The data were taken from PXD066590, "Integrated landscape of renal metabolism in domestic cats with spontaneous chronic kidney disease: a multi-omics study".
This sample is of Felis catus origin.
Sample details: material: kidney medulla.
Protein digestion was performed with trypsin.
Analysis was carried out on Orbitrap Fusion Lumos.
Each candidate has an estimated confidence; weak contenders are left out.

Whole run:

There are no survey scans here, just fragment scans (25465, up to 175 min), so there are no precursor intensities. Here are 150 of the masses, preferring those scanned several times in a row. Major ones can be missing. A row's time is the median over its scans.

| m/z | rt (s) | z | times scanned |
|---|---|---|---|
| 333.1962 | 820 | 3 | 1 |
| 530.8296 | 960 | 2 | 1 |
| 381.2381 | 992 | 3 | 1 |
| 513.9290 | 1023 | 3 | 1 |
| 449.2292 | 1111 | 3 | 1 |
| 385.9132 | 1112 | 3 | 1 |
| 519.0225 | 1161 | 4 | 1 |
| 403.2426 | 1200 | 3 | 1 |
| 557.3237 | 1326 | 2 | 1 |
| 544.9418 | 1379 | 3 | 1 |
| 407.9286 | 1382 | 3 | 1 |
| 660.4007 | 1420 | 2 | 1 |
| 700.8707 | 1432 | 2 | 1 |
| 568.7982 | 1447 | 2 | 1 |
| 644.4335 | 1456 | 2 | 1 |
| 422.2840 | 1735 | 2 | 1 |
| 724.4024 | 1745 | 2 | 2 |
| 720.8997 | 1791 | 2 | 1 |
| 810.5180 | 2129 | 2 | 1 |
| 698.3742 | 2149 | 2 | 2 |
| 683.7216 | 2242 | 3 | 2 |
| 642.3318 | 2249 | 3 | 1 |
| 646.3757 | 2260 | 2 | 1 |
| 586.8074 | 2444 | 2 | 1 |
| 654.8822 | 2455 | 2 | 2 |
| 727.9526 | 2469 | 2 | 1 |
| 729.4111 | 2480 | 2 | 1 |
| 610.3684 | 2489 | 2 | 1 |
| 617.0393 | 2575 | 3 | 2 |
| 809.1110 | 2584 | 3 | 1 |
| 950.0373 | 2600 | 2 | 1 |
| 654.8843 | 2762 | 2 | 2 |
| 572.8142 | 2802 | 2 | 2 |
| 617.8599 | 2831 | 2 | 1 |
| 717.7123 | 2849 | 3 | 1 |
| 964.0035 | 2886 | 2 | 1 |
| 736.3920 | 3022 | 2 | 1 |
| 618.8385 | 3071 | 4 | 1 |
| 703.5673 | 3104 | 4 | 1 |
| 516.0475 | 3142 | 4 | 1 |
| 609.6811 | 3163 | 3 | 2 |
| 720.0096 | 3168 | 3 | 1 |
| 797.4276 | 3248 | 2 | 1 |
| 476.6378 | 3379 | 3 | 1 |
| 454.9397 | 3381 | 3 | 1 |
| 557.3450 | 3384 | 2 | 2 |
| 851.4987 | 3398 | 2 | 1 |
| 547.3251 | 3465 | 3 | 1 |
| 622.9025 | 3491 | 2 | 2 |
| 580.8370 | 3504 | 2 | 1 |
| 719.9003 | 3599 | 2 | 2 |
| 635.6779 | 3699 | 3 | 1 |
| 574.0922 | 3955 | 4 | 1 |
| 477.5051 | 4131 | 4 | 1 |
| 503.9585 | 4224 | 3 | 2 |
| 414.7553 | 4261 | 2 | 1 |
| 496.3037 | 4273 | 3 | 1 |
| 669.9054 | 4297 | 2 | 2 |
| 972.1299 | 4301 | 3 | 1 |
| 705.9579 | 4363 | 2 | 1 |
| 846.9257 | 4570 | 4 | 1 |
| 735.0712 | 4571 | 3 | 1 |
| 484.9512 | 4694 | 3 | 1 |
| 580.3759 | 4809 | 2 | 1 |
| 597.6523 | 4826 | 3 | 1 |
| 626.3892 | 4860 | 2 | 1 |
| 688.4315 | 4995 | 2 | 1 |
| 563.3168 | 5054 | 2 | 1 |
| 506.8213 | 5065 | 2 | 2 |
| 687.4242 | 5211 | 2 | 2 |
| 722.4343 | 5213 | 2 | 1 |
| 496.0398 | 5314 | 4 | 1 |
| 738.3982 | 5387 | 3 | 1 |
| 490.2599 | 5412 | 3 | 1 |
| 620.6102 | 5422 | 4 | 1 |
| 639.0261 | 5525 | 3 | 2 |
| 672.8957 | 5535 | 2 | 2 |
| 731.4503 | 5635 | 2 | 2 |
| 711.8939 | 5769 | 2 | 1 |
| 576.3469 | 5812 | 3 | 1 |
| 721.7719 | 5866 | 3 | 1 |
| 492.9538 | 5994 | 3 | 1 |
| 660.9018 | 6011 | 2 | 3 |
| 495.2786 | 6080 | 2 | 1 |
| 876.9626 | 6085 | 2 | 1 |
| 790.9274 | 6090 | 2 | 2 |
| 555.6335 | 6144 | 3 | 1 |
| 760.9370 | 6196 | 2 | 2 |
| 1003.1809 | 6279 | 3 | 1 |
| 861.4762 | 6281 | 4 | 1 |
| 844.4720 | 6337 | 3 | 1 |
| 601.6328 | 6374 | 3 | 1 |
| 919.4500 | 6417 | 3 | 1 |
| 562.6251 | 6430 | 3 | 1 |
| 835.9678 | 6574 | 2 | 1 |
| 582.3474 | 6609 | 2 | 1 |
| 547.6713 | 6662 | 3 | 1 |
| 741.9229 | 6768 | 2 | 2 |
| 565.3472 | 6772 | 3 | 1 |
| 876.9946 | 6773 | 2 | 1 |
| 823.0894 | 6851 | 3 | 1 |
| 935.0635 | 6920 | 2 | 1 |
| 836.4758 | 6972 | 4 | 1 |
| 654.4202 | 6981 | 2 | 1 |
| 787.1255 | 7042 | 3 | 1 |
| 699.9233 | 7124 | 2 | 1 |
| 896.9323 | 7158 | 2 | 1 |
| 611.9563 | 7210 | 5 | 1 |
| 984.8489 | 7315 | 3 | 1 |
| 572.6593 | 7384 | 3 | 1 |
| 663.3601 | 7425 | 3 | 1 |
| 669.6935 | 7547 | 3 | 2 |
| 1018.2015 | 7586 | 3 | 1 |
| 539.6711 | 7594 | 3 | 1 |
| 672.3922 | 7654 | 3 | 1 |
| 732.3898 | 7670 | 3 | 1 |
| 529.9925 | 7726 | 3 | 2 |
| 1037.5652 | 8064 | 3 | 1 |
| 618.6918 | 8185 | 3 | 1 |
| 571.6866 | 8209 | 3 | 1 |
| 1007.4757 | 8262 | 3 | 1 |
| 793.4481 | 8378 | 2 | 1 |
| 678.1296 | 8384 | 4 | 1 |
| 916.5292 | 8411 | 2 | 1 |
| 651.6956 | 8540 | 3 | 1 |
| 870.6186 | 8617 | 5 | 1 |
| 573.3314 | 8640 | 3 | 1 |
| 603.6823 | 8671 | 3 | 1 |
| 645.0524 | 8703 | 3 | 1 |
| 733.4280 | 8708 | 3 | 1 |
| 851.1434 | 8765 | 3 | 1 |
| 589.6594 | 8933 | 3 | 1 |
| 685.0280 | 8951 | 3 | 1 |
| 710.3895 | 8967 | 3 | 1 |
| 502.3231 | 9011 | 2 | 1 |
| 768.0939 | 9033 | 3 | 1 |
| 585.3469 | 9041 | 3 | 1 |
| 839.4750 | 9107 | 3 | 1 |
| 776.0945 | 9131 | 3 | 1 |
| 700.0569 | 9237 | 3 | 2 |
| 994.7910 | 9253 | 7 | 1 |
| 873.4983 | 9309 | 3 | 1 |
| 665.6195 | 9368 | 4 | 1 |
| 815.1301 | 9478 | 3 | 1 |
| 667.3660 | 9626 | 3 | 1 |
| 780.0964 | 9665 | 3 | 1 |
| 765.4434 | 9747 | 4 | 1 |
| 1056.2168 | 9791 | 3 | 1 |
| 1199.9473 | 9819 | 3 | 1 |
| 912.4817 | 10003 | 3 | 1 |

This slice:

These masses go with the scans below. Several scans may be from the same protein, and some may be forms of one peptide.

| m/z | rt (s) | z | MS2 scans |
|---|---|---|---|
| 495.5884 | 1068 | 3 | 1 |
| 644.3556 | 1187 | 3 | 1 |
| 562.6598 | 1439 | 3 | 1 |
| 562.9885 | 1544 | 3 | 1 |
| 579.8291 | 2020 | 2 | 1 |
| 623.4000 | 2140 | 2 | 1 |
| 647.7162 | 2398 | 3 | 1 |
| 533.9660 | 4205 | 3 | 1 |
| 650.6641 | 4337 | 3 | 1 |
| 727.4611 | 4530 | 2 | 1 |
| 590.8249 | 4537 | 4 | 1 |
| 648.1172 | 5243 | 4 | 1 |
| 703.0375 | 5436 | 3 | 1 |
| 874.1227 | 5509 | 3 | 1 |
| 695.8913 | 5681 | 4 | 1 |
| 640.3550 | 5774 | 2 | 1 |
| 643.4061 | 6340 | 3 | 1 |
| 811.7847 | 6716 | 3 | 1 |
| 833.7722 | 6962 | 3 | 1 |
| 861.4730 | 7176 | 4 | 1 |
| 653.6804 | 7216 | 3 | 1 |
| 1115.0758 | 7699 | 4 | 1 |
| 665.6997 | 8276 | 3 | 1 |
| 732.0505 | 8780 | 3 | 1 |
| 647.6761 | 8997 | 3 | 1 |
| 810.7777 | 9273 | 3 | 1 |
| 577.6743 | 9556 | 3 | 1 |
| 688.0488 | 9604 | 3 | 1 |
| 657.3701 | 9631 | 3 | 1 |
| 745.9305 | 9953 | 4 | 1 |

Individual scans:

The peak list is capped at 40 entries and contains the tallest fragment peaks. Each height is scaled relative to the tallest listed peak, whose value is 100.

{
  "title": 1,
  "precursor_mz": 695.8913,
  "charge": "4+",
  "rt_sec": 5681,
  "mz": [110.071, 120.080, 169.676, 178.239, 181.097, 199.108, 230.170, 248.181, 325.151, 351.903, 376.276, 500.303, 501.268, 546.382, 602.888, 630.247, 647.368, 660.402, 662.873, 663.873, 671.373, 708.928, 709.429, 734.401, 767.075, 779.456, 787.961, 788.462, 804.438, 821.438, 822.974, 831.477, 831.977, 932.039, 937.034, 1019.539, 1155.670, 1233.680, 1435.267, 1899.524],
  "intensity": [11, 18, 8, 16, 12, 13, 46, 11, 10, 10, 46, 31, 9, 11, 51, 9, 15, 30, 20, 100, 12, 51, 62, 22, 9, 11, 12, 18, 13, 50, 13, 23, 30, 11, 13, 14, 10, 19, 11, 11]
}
Annotation:
376.276: y1
546.382: y3
602.888: y7 2+
660.402: y8 2+
708.928: y9 2+
787.961: y11 2+
831.477: y12 2+
500.303: b3
647.368: b4
734.401: b5
821.438: b6
1019.539: b8
779.456: y11-NH3 2+
181.097: internal PT-H2O
199.108: internal PT
120.080: immonium F
230.170: tag ion
709.429: y9 2+ 13C
788.462: y11 2+ 13C
831.977: y12 2+ 13C
Assignment: [TMT6plex]-GNVFSSPTVSGTPN[Deamidated]K[TMT6plex]ETAGLK[TMT6plex] as its M+1 isotope
Match probability: 90%
From: Caldesmon 1 (CALD1, A0ABI7WYJ1)

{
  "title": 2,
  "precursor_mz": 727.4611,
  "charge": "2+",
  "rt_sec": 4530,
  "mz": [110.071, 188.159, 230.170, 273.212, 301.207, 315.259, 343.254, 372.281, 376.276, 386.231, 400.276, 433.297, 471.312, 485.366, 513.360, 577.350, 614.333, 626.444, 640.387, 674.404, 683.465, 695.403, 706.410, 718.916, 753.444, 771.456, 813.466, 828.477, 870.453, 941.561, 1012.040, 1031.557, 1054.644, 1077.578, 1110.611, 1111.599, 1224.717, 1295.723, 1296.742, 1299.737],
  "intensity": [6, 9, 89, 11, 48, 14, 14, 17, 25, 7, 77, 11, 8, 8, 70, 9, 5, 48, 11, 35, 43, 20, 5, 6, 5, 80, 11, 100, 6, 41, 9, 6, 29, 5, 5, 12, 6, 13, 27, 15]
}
Annotation:
376.276: y1
433.297: y2
577.350: y4
674.404: y5
771.456: y6
386.231: y6 2+
828.477: y7
941.561: y8
1054.644: y9
301.207: b1
400.276: b2
513.360: b3
626.444: b4
683.465: b5
753.444: y6-H2O
273.212: a1
372.281: a2
485.366: a3
230.170: tag ion
Assignment: [TMT6plex]-AVILGPPGSGK[TMT6plex]
Match probability: 99%
From: Adenylate kinase 4, mitochondrial (AK4, A0ABI7YM48)

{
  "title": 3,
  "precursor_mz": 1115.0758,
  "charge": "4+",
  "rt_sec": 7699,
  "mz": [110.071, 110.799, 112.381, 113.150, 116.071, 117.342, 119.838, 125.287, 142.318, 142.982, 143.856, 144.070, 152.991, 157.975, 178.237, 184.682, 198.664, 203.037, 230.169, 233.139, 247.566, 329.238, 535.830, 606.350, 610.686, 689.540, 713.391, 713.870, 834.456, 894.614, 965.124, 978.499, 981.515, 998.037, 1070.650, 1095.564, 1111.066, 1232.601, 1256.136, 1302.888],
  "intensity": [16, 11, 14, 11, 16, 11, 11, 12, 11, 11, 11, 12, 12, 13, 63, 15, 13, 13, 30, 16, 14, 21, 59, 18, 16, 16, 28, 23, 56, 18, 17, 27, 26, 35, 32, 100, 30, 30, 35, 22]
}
Annotation:
713.391: y7
1070.650: y8
535.830: y8 2+
998.037: y16 2+
329.238: b1
606.350: b3
834.456: b5
981.515: b6
1095.564: b7
713.870: b10 2+
110.071: immonium H
230.169: tag ion
Assignment: [TMT6plex]-VYNLDFNPPHVHGIDDITGEPLVQQEDDK[TMT6plex]PEAVAAR
Match probability: 90%
From: Adenylate kinase 4, mitochondrial (AK4, A0ABI7YM48)

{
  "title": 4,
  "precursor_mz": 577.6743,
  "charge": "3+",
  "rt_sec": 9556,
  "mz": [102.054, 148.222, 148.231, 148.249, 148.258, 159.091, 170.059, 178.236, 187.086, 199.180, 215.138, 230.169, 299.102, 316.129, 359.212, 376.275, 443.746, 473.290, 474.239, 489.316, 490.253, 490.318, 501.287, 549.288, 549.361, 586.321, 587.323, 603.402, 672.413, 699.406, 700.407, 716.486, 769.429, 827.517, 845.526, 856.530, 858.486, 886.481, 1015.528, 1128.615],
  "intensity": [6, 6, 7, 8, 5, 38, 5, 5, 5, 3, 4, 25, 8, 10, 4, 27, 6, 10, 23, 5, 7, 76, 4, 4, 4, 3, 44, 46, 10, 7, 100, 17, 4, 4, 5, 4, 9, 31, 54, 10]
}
Annotation:
376.275: y1
490.318: y2
603.402: y3
716.486: y4
845.526: y5
359.212: b1
474.239: b2
587.323: b3
700.407: b4
886.481: b5
1015.528: b6
1128.615: b7
473.290: y2-NH3
827.517: y5-H2O
672.413: a4
858.486: a5
316.129: internal WE
102.054: immonium E
159.091: immonium W
230.169: tag ion
Assignment: [TMT6plex]-EDLIWELLNK[TMT6plex]
Match probability: 99%
From: Lactotransferrin (LTF, A0ABI7ZH21)

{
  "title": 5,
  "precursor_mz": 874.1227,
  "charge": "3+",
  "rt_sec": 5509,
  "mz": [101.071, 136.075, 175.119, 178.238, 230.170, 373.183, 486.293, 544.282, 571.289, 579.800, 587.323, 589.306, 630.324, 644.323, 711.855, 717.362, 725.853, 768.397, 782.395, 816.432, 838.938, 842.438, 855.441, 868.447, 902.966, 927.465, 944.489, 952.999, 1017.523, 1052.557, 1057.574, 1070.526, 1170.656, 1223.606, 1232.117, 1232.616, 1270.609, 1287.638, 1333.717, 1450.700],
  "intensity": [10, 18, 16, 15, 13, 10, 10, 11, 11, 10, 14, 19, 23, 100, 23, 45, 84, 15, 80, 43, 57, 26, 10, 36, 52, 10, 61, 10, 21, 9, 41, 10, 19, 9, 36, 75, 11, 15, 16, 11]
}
Annotation:
175.119: y1
589.306: y5
717.362: y6
816.432: y7
944.489: y8
1057.574: y9
1170.656: y10
1333.717: y11
1017.523: y17 2+
587.323: b3
544.282: b7 2+
579.800: b8 2+
1287.638: b9
644.323: b9 2+
1450.700: b10
725.853: b10 2+
782.395: b11 2+
838.938: b12 2+
902.966: b13 2+
373.183: y3-NH3
571.289: y5-H2O
927.465: y8-NH3
855.441: b5-NH3
1070.526: b7-NH3
1270.609: b9-NH3
868.447: p-NH3 3+
101.071: immonium Q
136.075: immonium Y
230.170: tag ion
Assignment: [TMT6plex]-ELDRESQAEYLLQVQAQNTR
Match probability: 99%
From: Cadherin domain-containing protein (CDH16, A0ABI7W4K3)

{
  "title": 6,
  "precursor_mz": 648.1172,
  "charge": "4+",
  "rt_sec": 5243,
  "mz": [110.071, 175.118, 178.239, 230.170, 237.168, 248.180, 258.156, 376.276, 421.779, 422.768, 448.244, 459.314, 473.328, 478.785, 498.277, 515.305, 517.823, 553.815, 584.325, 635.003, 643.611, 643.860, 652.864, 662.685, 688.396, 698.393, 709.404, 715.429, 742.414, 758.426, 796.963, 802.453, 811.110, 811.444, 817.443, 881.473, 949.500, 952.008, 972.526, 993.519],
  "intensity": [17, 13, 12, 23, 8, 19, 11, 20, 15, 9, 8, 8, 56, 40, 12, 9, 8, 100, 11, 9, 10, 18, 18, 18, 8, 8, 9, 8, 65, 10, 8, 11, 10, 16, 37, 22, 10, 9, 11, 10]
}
Annotation:
175.118: y1
515.305: y4
258.156: y4 2+
478.785: y9 2+
742.414: y14 2+
422.768: b3 2+
553.815: b5 2+
652.864: b7 2+
709.404: b8 2+
817.443: b10 2+
881.473: b12 2+
498.277: y4-NH3
698.393: y6-NH3
972.526: b14-H2O 2+
643.611: p-H2O 4+
643.860: p-NH3 4+
230.170: tag ion
Assignment: [TMT6plex]-QK[TMT6plex]EFDPTITDAGLSLPSRR
Match probability: 99%
From: Caldesmon 1 (CALD1, A0ABI7WYJ1)

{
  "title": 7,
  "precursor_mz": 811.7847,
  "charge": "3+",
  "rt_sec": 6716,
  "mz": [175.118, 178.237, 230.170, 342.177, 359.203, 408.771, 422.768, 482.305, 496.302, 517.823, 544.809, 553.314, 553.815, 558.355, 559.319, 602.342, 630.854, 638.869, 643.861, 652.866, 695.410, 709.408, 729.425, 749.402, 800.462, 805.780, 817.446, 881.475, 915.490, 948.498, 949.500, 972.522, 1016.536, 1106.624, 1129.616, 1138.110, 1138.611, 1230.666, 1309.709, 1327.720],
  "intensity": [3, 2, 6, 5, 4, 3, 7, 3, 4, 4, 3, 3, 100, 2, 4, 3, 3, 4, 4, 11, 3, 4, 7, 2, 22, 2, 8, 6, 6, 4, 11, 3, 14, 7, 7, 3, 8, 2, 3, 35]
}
Against scan 6, the neutral mass is about 156.11 Da lighter. The peaks in common include scan 6's b3 2+, b5 2+, b7 2+, b8 2+, b10 2+, b12 2+ and y1. Shifted by that mass: that scan's y4 to 359.203 (y3 here).
Annotation:
175.118: y1
359.203: y3
559.319: y5
729.425: y7
800.462: y8
915.490: y9
1016.536: y10
1129.616: y11
1230.666: y12
1327.720: y13
422.768: b3 2+
496.302: b4 2+
1106.624: b5
553.815: b5 2+
602.342: b6 2+
652.866: b7 2+
709.408: b8 2+
817.446: b10 2+
881.475: b12 2+
342.177: y3-NH3
1309.709: y13-H2O
544.809: b5-H2O 2+
643.861: b7-H2O 2+
972.522: b14-H2O 2+
805.780: p-H2O 3+
749.402: internal K[TMT6plex]EFD
230.170: tag ion
Assignment: [TMT6plex]-QK[TMT6plex]EFDPTITDAGLSLPSR
Match probability: 99%
From: Caldesmon 1 (CALD1, A0ABI7WYJ1)

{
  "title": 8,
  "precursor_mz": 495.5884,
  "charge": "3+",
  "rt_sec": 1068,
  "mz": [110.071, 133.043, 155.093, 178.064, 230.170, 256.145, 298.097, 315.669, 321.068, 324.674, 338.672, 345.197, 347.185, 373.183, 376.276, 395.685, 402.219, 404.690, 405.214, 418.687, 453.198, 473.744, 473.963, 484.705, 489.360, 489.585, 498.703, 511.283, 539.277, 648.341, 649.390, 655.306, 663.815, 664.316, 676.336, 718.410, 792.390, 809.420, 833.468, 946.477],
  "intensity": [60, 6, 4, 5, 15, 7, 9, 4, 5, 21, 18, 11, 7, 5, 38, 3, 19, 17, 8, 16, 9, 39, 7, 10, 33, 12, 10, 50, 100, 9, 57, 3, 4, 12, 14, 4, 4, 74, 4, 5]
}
Annotation:
376.276: y1
489.360: y2
649.390: y3
809.420: y4
405.214: y4 2+
946.477: y5
473.744: y5 2+
345.197: b1
402.219: b2
539.277: b3
676.336: b4
338.672: b4 2+
418.687: b5 2+
498.703: b6 2+
792.390: y4-NH3
511.283: a3
648.341: a4
489.585: p-H2O 3+
298.097: internal HC[Carbamidomethyl]
321.068: internal C[Carbamidomethyl]C[Carbamidomethyl]
110.071: immonium H
133.043: immonium C(cam)
230.170: tag ion
Assignment: [TMT6plex]-DGHHC[Carbamidomethyl]C[Carbamidomethyl]LK[TMT6plex]
Match probability: 99%
From: LIM zinc-binding domain-containing protein (FHL1, A0ABI7WN21)

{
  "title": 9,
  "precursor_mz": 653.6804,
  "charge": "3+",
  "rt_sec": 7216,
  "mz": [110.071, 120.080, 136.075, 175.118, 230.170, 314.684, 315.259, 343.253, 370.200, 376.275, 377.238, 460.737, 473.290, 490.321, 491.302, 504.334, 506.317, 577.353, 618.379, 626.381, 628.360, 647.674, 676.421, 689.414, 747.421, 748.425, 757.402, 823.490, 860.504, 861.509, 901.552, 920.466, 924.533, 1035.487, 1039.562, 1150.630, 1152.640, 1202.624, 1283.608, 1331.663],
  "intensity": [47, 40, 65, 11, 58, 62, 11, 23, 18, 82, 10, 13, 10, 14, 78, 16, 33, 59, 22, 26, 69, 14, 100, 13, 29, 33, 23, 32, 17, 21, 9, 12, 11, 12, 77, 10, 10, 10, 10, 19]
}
Annotation:
376.275: y1
491.302: y2
628.360: y3
314.684: y3 2+
757.402: y4
920.466: y5
460.737: y5 2+
1035.487: y6
1283.608: y8
343.253: b1
506.317: b2
577.353: b3
676.421: b4
823.490: b5
924.533: b6
1039.562: b7
1202.624: b8
1331.663: b9
473.290: y2-H2O
370.200: y4-H2O 2+
315.259: a1
647.674: p-H2O 3+
110.071: immonium H
120.080: immonium F
136.075: immonium Y
230.170: tag ion
Assignment: [TMT6plex]-LYAVFTDYEHDK[TMT6plex]
Match probability: 99%
From: polyribonucleotide nucleotidyltransferase (PNPT1, A0ABI7VQZ0)

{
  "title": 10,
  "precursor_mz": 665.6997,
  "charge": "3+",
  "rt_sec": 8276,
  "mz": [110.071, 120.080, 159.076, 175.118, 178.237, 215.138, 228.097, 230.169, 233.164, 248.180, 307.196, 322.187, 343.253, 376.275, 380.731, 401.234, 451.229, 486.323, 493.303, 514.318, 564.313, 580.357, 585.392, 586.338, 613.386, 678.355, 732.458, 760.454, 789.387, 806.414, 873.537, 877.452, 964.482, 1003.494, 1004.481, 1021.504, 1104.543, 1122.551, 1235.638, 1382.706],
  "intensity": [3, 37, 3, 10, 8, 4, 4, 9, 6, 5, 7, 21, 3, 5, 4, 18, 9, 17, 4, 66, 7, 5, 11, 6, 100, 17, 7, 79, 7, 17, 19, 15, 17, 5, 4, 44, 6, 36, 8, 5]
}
Annotation:
175.118: y1
322.187: y2
451.229: y3
564.313: y4
678.355: y5
806.414: y6
877.452: y7
964.482: y8
1021.504: y9
1122.551: y10
1235.638: y11
1382.706: y12
401.234: b2
514.318: b3
613.386: b4
760.454: b5
873.537: b6
789.387: y6-NH3
1003.494: y9-H2O
1004.481: y9-NH3
1104.543: y10-H2O
486.323: a3
585.392: a4
732.458: a5
159.076: internal TG
215.138: internal LT
120.080: immonium F
230.169: tag ion
Assignment: [TMT6plex]-GNLVFLTGSAQNIEFR
Match probability: 99%
From: Cubilin (CUBN, A0ABI7YTC7)

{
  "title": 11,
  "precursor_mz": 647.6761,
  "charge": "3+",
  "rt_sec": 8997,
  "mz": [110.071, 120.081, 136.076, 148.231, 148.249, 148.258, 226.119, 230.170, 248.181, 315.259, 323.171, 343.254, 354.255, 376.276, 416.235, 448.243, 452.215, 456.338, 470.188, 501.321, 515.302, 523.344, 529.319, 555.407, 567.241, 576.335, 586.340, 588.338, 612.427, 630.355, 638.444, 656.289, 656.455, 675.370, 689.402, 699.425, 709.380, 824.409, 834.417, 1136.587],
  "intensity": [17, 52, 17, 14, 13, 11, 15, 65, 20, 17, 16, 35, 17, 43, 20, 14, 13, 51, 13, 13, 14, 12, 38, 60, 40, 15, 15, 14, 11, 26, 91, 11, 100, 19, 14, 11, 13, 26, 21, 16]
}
Annotation:
501.321: y4
824.409: y6
588.338: b4
675.370: b5
136.076: immonium Y
230.170: tag ion
Assignment: [TMT6plex]-GGIMSLTEVYC[Carbamidomethyl]LVNR
Match probability: 90%
From: Vacuolar protein-sorting-associated protein 36 (VPS36, A0ABI7Y0K7)

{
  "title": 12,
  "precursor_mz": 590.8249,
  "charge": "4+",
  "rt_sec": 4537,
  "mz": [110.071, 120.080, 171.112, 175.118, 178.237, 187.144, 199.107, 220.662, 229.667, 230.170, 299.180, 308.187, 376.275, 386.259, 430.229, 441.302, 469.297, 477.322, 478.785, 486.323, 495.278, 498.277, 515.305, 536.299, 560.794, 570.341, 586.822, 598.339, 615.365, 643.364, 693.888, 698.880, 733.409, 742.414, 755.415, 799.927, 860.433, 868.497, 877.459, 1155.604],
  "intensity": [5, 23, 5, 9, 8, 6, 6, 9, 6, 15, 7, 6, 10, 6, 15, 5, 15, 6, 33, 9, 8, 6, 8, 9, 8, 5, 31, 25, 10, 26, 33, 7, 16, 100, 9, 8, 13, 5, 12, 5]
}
Against scan 6, this peptide measures about 229.17 Da lighter. Recurring here: that scan's y1, y4, y9 2+ and y14 2+. Moved by the same mass, divided by the ion's charge: scan 6's b3 2+ to 308.187.
Annotation:
175.118: y1
515.305: y4
478.785: y9 2+
536.299: y10 2+
586.822: y11 2+
643.364: y12 2+
693.888: y13 2+
742.414: y14 2+
495.278: y14 3+
799.927: y15 2+
486.323: b2
615.365: b3
308.187: b3 2+
877.459: b5
498.277: y4-NH3
868.497: y8-NH3
1155.604: y11-NH3
733.409: y14-H2O 2+
469.297: b2-NH3
598.339: b3-NH3
299.180: b3-H2O 2+
860.433: b5-NH3
430.229: b5-H2O 2+
171.112: internal GL
199.107: internal PT
120.080: immonium F
230.170: tag ion
Assignment: QK[TMT6plex]EFDPTITDAGLSLPSRR
Match probability: 99%
From: Caldesmon 1 (CALD1, A0ABI7WYJ1)

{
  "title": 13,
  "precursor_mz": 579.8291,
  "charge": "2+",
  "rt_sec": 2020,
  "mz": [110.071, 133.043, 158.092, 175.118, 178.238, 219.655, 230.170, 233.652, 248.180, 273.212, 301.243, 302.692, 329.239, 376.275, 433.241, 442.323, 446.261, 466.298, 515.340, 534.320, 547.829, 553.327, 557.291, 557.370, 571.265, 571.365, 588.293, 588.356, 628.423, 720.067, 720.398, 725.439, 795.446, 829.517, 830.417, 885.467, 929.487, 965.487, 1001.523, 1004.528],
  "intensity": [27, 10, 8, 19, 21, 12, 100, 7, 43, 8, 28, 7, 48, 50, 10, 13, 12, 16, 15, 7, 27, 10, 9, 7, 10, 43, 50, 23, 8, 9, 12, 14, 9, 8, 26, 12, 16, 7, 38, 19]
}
Annotation:
175.118: y1
588.293: y5
830.417: y7
329.239: b1
442.323: b2
571.365: b3
725.439: b5
885.467: b6
158.092: y1-NH3
571.265: y5-NH3
301.243: a1
133.043: immonium C(cam)
230.170: tag ion
Assignment: [TMT6plex]-VIEPGC[Carbamidomethyl]VR
Match probability: 99%
From: DnaJ heat shock protein family (Hsp40) member A2 (DNAJA2, A0ABI7W6J3)

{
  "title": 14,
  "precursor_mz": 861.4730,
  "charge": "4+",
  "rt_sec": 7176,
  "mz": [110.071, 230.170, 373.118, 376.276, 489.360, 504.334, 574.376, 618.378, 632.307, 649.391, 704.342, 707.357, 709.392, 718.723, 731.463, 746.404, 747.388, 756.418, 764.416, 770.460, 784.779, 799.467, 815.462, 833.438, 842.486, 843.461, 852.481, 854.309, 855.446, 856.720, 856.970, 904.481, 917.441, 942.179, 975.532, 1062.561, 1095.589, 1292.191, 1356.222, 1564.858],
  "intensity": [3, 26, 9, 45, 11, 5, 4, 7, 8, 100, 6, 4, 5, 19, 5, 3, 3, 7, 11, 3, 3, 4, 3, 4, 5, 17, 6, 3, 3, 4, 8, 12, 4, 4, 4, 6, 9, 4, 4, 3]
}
Annotation: no assignments
Assignment: none found

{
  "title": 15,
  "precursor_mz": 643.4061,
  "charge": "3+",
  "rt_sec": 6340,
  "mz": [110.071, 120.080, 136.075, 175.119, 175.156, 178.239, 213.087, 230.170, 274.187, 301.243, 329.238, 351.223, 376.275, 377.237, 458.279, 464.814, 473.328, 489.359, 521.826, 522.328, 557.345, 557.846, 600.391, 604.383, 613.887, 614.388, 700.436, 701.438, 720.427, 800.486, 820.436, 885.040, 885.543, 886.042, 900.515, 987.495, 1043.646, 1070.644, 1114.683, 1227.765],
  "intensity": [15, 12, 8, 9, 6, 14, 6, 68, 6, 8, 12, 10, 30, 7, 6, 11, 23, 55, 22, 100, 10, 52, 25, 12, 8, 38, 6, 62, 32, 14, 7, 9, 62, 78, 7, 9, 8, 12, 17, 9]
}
Annotation:
376.275: y1
489.359: y2
604.383: y3
701.438: y4
351.223: y4 2+
800.486: y10 2+
329.238: b1
464.814: b4 2+
1043.646: b5
522.328: b5 2+
1114.683: b6
557.846: b6 2+
1227.765: b7
614.388: b7 2+
720.427: b9 2+
301.243: a1
213.087: internal PD
600.391: internal LK[TMT6plex]E
230.170: tag ion
Assignment: [TMT6plex]-VLK[TMT6plex]EDALPDLK[TMT6plex]
Match probability: 99%
From: Ig-like domain-containing protein (A0ABI8AEV8)

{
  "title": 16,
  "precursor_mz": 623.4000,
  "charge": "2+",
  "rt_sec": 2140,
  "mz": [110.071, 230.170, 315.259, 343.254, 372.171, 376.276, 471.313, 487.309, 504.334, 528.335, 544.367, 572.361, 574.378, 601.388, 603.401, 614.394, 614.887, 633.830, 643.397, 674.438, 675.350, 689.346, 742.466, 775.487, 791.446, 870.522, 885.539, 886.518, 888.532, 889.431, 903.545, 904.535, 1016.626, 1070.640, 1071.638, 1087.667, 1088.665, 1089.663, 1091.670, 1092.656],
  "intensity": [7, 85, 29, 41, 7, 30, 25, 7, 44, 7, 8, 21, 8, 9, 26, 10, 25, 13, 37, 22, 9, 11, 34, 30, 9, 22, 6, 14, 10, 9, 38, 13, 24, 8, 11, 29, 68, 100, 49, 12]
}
Annotation:
376.276: y1
504.334: y2
603.401: y3
674.438: y4
775.487: y5
903.545: y6
343.254: b1
471.313: b2
572.361: b3
643.397: b4
742.466: b5
870.522: b6
487.309: y2-NH3
885.539: y6-H2O
886.518: y6-NH3
315.259: a1
544.367: a3
614.394: p-H2O 2+
614.887: p-NH3 2+
230.170: tag ion
Assignment: [TMT6plex]-LQTAVQK[TMT6plex]
Match probability: 99%
From: Caldesmon 1 (CALD1, A0ABI7WYJ1)

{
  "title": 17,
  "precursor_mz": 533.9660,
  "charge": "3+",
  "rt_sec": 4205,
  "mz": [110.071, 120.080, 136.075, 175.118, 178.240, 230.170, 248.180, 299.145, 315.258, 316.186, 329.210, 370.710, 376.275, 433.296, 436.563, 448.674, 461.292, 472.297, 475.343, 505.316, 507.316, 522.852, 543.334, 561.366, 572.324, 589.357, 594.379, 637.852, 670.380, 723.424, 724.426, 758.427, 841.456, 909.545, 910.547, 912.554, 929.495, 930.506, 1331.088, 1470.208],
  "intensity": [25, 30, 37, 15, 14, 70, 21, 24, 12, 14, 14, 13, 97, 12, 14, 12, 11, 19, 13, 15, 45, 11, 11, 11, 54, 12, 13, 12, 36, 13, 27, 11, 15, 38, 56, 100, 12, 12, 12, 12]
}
Annotation:
376.275: y1
507.316: y2
670.380: y3
929.495: y6
572.324: b3
758.427: b5
930.506: b7
841.456: b6-H2O
136.075: immonium Y
230.170: tag ion
Assignment: [TMT6plex]-DVQVSTAYMK[TMT6plex]
Match probability: 99%
From: TPD52 like 2 (TPD52L2, A0ABI7WT49)

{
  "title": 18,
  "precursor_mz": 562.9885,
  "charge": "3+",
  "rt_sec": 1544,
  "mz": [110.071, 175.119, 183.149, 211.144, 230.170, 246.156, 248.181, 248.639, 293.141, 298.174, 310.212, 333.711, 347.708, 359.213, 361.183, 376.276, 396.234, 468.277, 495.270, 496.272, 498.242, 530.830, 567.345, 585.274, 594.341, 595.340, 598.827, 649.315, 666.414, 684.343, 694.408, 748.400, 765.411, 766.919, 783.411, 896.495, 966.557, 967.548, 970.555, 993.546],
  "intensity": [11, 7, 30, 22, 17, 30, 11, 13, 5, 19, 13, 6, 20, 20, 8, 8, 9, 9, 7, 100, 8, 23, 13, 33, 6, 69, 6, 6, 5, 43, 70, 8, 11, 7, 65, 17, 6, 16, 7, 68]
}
Annotation:
175.119: y1
246.156: y2
361.183: y3
498.242: y4
585.274: y5
293.141: y5 2+
684.343: y6
783.411: y7
896.495: y8
993.546: y9
359.213: b1
496.272: b2
248.639: b2 2+
595.340: b3
298.174: b3 2+
694.408: b4
347.708: b4 2+
396.234: b5 2+
468.277: a2
567.345: a3
666.414: a4
183.149: internal PI-CO
211.144: internal PI
310.212: internal VPI
110.071: immonium H
230.170: tag ion
Assignment: [TMT6plex]-EHVVPIVVSHN[Deamidated]AR
Match probability: 99%
From: Cadherin domain-containing protein (CDH16, A0ABI7W4K3)

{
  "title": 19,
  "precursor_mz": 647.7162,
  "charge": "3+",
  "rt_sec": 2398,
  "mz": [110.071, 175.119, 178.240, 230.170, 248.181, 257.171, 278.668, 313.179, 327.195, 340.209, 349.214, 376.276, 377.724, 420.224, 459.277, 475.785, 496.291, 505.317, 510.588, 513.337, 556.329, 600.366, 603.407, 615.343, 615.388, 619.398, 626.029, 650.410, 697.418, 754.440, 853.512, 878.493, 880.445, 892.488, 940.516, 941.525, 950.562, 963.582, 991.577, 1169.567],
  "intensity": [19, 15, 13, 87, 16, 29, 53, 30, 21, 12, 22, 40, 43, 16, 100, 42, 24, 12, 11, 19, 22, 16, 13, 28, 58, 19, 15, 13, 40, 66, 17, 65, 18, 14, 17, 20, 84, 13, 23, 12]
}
Annotation:
376.276: y1
513.337: y2
257.171: y2 2+
600.366: y3
697.418: y4
349.214: y4 2+
754.440: y5
377.724: y5 2+
853.512: y6
950.562: y7
475.785: y7 2+
459.277: b2
556.329: b3
878.493: b6
991.577: b7
340.209: y4-H2O 2+
963.582: a7
420.224: internal QPPP
110.071: immonium H
230.170: tag ion
Assignment: [TMT6plex]-TQPPPQLPVGPSHK[TMT6plex]
Match probability: 99%
From: NADH dehydrogenase [ubiquinone] 1 alpha subcomplex subunit 7 (A0ABI8ASG2)

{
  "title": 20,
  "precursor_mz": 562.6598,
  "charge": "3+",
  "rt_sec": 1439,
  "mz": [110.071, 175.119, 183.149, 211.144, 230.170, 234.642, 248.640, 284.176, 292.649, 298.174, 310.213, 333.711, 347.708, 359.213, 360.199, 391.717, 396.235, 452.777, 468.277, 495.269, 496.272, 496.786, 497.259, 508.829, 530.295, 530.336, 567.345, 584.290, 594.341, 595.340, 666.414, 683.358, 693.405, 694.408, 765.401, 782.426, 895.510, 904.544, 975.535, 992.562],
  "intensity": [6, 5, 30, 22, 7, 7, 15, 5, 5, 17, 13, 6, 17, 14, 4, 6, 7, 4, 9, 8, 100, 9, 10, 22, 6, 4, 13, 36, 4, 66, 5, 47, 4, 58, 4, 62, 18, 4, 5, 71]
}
Compared with scan 18, this peptide measures about 0.99 Da lighter. Recurring here: scan 18's b2, b2 2+, b3, b3 2+, b4, b4 2+, b5 2+ and y1. Moved by the same mass, divided by the ion's charge: scan 18's y3 to 360.199, y4 to 497.259, y5 to 584.290, y5 2+ to 292.649, y6 to 683.358.
Annotation:
175.119: y1
360.199: y3
497.259: y4
584.290: y5
292.649: y5 2+
683.358: y6
782.426: y7
391.717: y7 2+
895.510: y8
992.562: y9
496.786: y9 2+
359.213: b1
496.272: b2
248.640: b2 2+
595.340: b3
298.174: b3 2+
694.408: b4
347.708: b4 2+
396.235: b5 2+
904.544: b6
452.777: b6 2+
765.401: y7-NH3
975.535: y9-NH3
468.277: a2
567.345: a3
666.414: a4
183.149: internal PI-CO
211.144: internal PI
310.213: internal VPI
110.071: immonium H
230.170: tag ion
Assignment: [TMT6plex]-EHVVPIVVSHNAR
Match probability: 99%
From: Cadherin domain-containing protein (CDH16, A0ABI7W4K3)

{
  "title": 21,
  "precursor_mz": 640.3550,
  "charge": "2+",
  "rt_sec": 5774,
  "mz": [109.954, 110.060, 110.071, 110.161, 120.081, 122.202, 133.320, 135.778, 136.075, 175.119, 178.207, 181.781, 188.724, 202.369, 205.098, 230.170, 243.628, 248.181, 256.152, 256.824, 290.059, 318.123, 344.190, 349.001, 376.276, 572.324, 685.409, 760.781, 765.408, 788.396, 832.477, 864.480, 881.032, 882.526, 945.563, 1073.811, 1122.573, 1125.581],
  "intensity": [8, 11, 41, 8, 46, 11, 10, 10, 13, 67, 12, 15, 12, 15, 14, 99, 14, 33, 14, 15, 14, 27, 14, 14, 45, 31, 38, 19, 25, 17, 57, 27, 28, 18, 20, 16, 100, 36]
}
Annotation:
175.119: y1
765.408: y6
864.480: y7
572.324: b4
685.409: b5
832.477: b6
945.563: b7
318.123: y2-NH3
120.081: immonium F
230.170: tag ion
Assignment: [TMT6plex]-GEVGLFIC[Carbamidomethyl]R
Match probability: 99%
From: long-chain-fatty-acid--CoA ligase (SLC27A2, A0ABI7Y324)

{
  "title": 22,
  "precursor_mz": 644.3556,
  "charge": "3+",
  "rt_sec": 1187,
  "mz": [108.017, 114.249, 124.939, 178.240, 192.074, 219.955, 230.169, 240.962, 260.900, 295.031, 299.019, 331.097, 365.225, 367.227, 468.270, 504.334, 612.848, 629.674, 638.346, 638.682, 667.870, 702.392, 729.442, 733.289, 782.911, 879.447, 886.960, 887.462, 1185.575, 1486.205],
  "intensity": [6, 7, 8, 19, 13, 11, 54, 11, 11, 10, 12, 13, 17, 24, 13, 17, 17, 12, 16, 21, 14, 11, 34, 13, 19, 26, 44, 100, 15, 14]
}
Annotation:
504.334: y3
729.442: y6
365.225: y6 2+
667.870: y11 2+
782.911: y13 2+
367.227: b1
468.270: b2
1185.575: b8-NH3
638.346: p-H2O 3+
638.682: p-NH3 3+
230.169: tag ion
Assignment: [TMT6plex]-HTENTFSRPGAGAK[TMT6plex]
Match probability: 90%
From: Caldesmon 1 (CALD1, A0ABI7WYJ1)

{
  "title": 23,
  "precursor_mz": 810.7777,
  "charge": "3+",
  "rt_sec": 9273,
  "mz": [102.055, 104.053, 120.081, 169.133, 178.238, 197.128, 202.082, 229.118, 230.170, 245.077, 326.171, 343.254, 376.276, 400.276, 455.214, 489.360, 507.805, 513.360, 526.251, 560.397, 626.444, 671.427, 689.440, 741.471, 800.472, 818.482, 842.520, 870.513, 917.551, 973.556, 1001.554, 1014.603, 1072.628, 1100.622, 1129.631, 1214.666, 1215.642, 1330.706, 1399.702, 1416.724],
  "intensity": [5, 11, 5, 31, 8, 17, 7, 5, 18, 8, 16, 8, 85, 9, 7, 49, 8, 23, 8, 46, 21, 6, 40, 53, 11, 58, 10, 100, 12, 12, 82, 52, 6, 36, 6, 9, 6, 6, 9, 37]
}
Annotation:
376.276: y1
489.360: y2
560.397: y3
689.440: y4
818.482: y5
917.551: y6
1014.603: y7
507.805: y7 2+
1129.631: y8
1330.706: y10
343.254: b1
400.276: b2
513.360: b3
626.444: b4
741.471: b5
870.513: b6
1001.554: b7
1100.622: b8
1214.666: b9
1416.724: b11
671.427: y4-H2O
800.472: y5-H2O
1399.702: b11-NH3
842.520: a6
973.556: a7
1072.628: a8
169.133: internal PV-CO
197.128: internal PV
202.082: internal NS
229.118: internal LD
245.077: internal DE
326.171: internal PVE
455.214: internal PVEE
526.251: internal PVEEA
102.055: immonium E
104.053: immonium M
230.170: tag ion
Assignment: [TMT6plex]-LGILDEMVNSDPVEEAIK[TMT6plex]
Match probability: 99%
From: Peroxisomal bifunctional enzyme (EHHADH, A0ABI8A615)

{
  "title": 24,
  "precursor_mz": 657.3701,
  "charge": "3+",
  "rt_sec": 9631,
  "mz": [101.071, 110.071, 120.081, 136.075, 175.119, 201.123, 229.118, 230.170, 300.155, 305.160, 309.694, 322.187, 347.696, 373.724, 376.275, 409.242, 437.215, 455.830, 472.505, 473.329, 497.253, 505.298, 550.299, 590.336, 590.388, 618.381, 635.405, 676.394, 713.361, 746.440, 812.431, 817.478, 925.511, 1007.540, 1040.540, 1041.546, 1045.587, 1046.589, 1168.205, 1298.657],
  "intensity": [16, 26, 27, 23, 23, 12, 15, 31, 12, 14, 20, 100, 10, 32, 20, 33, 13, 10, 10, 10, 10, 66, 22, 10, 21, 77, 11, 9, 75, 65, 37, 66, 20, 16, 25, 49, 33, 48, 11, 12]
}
Annotation:
175.119: y1
322.187: y2
437.215: y3
550.299: y4
713.361: y5
812.431: y6
925.511: y7
1040.540: y8
505.298: b3
618.381: b4
746.440: b5
817.478: b6
1045.587: b8
305.160: y2-NH3
590.388: a4
201.123: internal ID-CO
229.118: internal ID
300.155: internal AID
101.071: immonium Q
120.081: immonium F
136.075: immonium Y
230.170: tag ion
Assignment: [TMT6plex]-AFGLQAIDLVYIDFR
Match probability: 99%
From: Citramalyl-CoA lyase (CLYBL, A0ABI7WN51)

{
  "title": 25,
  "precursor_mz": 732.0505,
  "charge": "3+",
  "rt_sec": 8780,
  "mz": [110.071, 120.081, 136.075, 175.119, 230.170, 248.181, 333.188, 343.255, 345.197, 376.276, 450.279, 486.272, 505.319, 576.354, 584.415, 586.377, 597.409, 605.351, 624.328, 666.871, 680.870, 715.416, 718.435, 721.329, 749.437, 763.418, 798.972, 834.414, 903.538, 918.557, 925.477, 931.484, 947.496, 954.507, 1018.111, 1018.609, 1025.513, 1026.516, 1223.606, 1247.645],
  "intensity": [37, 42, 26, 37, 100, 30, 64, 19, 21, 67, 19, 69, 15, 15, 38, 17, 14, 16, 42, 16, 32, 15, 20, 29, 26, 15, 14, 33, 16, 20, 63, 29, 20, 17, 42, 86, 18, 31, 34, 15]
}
Annotation:
175.119: y1
333.188: y3
721.329: y6
834.414: y7
947.496: y8
1223.606: y10
925.477: y15 2+
345.197: b1
486.272: b6 2+
1247.645: b8
624.328: b8 2+
680.870: b9 2+
931.484: b13 2+
954.507: b6-NH3
120.081: immonium F
230.170: tag ion
Assignment: [TMT6plex]-DLRLEDFELLC[Carbamidomethyl]LDGTR
Match probability: 90%
From: Lactotransferrin (LTF, A0ABI7ZH21)

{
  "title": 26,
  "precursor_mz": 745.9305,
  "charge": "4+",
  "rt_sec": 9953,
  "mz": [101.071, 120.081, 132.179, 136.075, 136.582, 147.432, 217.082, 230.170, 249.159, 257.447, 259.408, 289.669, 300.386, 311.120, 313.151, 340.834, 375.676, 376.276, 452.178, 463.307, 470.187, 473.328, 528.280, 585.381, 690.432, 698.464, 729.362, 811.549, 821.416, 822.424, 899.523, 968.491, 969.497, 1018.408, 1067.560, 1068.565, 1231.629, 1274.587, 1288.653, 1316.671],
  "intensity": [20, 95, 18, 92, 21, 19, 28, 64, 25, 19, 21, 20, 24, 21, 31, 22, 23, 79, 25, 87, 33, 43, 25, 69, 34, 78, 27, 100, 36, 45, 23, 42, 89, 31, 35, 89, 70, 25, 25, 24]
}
Annotation:
376.276: y1
463.307: y2
690.432: y4
585.381: b3
698.464: b4
811.549: b5
313.151: internal PSQ
101.071: immonium Q
136.075: immonium Y
230.170: tag ion
Assignment: [TMT6plex]-LLEIIPSQYSSLTTIATVMNLSK[TMT6plex]
Match probability: 90%
From: Peroxisomal bifunctional enzyme (EHHADH, A0ABI8A615)

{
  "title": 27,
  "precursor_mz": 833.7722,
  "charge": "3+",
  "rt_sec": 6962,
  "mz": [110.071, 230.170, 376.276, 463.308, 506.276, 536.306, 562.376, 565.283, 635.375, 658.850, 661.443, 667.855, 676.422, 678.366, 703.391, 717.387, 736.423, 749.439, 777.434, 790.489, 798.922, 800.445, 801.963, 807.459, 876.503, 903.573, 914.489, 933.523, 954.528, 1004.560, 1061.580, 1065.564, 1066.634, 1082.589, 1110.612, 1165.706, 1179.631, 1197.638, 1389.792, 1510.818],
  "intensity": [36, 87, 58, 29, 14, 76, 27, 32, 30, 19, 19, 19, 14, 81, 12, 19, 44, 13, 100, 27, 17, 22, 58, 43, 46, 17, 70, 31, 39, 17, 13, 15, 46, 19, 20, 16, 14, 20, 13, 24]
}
Annotation:
376.276: y1
536.306: y2
635.375: y3
736.423: y4
807.459: y5
954.528: y6
1082.589: y7
565.283: b3
678.366: b4
777.434: b5
876.503: b6
933.523: b7
1004.560: b8
1061.580: b9
1065.564: y7-NH3
749.439: a5
230.170: tag ion
Assignment: [TMT6plex]-DGYLVVGAGNNQQFATVC[Carbamidomethyl]K[TMT6plex]
Match probability: 99%
From: Succinyl-CoA:glutarate-CoA transferase (SUGCT, A0ABI7XEL0)

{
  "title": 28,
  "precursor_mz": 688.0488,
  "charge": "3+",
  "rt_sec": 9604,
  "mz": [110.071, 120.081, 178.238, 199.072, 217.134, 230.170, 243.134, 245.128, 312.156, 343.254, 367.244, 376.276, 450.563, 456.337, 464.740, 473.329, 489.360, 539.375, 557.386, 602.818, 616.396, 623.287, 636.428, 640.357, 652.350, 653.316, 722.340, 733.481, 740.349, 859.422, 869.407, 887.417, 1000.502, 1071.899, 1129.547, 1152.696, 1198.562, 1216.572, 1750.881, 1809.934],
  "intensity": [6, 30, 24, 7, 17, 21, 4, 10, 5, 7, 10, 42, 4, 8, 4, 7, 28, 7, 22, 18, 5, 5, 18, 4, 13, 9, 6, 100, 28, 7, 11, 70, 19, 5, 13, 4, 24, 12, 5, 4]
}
Annotation:
376.276: y1
489.360: y2
636.428: y3
733.481: y4
367.244: y4 2+
653.316: b3
740.349: b4
887.417: b5
1000.502: b6
1129.547: b7
1216.572: b8
722.340: b4-H2O
869.407: b5-H2O
1198.562: b8-H2O
859.422: a5
217.134: internal PF-CO
243.134: internal IE
245.128: internal PF
120.081: immonium F
230.170: tag ion
Assignment: [TMT6plex]-MYESFIESLPFLK[TMT6plex]
Match probability: 99%
From: Cyclic nucleotide-binding domain-containing protein (PRKAR2B, A0ABI7XAI9)

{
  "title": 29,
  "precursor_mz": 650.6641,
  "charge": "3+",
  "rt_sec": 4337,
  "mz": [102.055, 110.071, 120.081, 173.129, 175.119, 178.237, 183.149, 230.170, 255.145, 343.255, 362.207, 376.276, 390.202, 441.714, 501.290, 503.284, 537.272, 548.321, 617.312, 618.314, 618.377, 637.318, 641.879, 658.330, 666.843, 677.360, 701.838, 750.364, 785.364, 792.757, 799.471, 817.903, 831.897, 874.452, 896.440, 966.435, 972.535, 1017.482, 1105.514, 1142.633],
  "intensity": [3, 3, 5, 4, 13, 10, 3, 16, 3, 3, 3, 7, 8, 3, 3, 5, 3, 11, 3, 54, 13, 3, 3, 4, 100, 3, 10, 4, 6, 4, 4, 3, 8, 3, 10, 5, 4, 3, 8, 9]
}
Annotation:
175.119: y1
548.321: y4
677.360: y5
966.435: y7
666.843: y10 2+
390.202: b1
503.284: b2
618.314: b3
637.318: b8 2+
701.838: b9 2+
750.364: b10 2+
831.897: b11 2+
1105.514: y8-NH3
658.330: y10-NH3 2+
362.207: a1
785.364: internal PIRC[Carbamidomethyl]EE
102.055: immonium E
230.170: tag ion
Assignment: [TMT6plex]-C[Carbamidomethyl]IDPIRC[Carbamidomethyl]EEPYLR
Match probability: 99%
From: EGF-like domain-containing protein (FBLN5, A0ABI7XRR0)

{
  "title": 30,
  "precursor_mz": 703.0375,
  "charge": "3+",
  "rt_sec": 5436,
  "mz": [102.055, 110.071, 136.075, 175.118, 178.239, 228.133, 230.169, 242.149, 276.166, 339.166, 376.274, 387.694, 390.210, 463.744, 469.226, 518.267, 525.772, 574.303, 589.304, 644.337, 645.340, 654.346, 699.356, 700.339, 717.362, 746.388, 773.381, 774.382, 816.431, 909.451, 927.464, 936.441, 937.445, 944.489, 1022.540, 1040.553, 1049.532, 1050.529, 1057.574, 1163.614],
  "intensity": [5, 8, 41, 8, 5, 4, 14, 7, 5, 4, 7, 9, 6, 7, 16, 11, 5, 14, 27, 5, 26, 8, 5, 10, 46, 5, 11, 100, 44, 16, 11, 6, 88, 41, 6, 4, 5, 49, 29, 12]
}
Compared with scan 5, the neutral mass is about 513.26 Da lighter. The peaks in common include scan 5's y1, y5, y6, y7, y8 and y9. Moved by the same mass: that scan's b9 to 774.382 (b5 here), b10 to 937.445 (b6 here).
Annotation:
175.118: y1
276.166: y2
390.210: y3
518.267: y4
589.304: y5
717.362: y6
816.431: y7
944.489: y8
1057.574: y9
574.303: b3
645.340: b4
774.382: b5
937.445: b6
1050.529: b7
1163.614: b8
699.356: y6-H2O
700.339: y6-NH3
927.464: y8-NH3
463.744: y8-H2O 2+
1040.553: y9-NH3
746.388: a5
909.451: a6
1022.540: a7
228.133: internal QV
242.149: internal LQ
102.055: immonium E
136.075: immonium Y
230.169: tag ion
Assignment: [TMT6plex]-ESQAEYLLQVQAQNTR
Match probability: 99%
From: Cadherin domain-containing protein (CDH16, A0ABI7W4K3)

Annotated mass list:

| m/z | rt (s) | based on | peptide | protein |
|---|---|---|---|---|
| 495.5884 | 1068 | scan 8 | [TMT6plex]-DGHHC[Carbamidomethyl]C[Carbamidomethyl]LK[TMT6plex] | FHL1 |
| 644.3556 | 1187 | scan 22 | [TMT6plex]-HTENTFSRPGAGAK[TMT6plex] | CALD1 |
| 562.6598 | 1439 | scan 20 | [TMT6plex]-EHVVPIVVSHNAR | CDH16 |
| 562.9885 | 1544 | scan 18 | [TMT6plex]-EHVVPIVVSHN[Deamidated]AR | CDH16 |
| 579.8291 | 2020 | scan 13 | [TMT6plex]-VIEPGC[Carbamidomethyl]VR | DNAJA2 |
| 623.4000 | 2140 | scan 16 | [TMT6plex]-LQTAVQK[TMT6plex] | CALD1 |
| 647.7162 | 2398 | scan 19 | [TMT6plex]-TQPPPQLPVGPSHK[TMT6plex] | NADH dehydrogenase [ubiquinone] 1 alpha subcomplex subunit 7 (A0ABI8ASG2) |
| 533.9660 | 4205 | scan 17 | [TMT6plex]-DVQVSTAYMK[TMT6plex] | TPD52L2 |
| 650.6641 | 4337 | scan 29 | [TMT6plex]-C[Carbamidomethyl]IDPIRC[Carbamidomethyl]EEPYLR | FBLN5 |
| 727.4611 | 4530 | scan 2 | [TMT6plex]-AVILGPPGSGK[TMT6plex] | AK4 |
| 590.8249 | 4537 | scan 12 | QK[TMT6plex]EFDPTITDAGLSLPSRR | CALD1 |
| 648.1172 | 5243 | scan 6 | [TMT6plex]-QK[TMT6plex]EFDPTITDAGLSLPSRR | CALD1 |
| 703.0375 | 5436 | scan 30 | [TMT6plex]-ESQAEYLLQVQAQNTR | CDH16 |
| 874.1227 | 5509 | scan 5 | [TMT6plex]-ELDRESQAEYLLQVQAQNTR | CDH16 |
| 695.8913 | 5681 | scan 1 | [TMT6plex]-GNVFSSPTVSGTPN[Deamidated]K[TMT6plex]ETAGLK[TMT6plex] as its M+1 isotope | CALD1 |
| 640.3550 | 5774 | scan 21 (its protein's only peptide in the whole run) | [TMT6plex]-GEVGLFIC[Carbamidomethyl]R | SLC27A2 (rests on one peptide) |
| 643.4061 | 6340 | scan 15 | [TMT6plex]-VLK[TMT6plex]EDALPDLK[TMT6plex] | Ig-like domain-containing protein (A0ABI8AEV8) |
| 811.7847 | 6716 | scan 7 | [TMT6plex]-QK[TMT6plex]EFDPTITDAGLSLPSR | CALD1 |
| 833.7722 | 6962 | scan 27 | [TMT6plex]-DGYLVVGAGNNQQFATVC[Carbamidomethyl]K[TMT6plex] | SUGCT |
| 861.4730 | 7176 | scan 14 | unknown | - |
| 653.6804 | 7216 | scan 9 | [TMT6plex]-LYAVFTDYEHDK[TMT6plex] | PNPT1 |
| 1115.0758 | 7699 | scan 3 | [TMT6plex]-VYNLDFNPPHVHGIDDITGEPLVQQEDDK[TMT6plex]PEAVAAR | AK4 |
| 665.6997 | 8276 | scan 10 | [TMT6plex]-GNLVFLTGSAQNIEFR | CUBN |
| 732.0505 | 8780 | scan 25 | [TMT6plex]-DLRLEDFELLC[Carbamidomethyl]LDGTR | LTF |
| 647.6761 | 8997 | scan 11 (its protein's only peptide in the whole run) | [TMT6plex]-GGIMSLTEVYC[Carbamidomethyl]LVNR | VPS36 (rests on one peptide) |
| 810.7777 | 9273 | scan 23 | [TMT6plex]-LGILDEMVNSDPVEEAIK[TMT6plex] | EHHADH |
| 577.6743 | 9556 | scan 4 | [TMT6plex]-EDLIWELLNK[TMT6plex] | LTF |
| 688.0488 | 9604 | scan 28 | [TMT6plex]-MYESFIESLPFLK[TMT6plex] | PRKAR2B |
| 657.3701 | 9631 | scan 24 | [TMT6plex]-AFGLQAIDLVYIDFR | CLYBL |
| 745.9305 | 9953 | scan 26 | [TMT6plex]-LLEIIPSQYSSLTTIATVMNLSK[TMT6plex] | EHHADH |

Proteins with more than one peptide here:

- Scans 1, 6, 7, 12, 16 and 22: 5 peptides of Caldesmon 1 (CALD1, A0ABI7WYJ1). These scans cover residues 188-206, 451-457, 501-514 and 716-736 of its 790 residues.
- Scans 2 and 3: 2 peptides of Adenylate kinase 4, mitochondrial (AK4, A0ABI7YM48). These scans cover residues 8-18 and 135-170 of its 223 residues.
- Scans 4 and 25: 2 peptides of Lactotransferrin (LTF, A0ABI7ZH21). These scans cover residues 283-292 and 582-597 of its 708 residues.
- Scans 5, 18, 20 and 30: 3 peptides of Cadherin domain-containing protein (CDH16, A0ABI7W4K3). These scans cover residues 293-312 and 739-751 of its 829 residues.
- Scans 23 and 26: 2 peptides of Peroxisomal bifunctional enzyme (EHHADH, A0ABI8A615). These scans cover residues 249-266 and 525-547 of its 806 residues.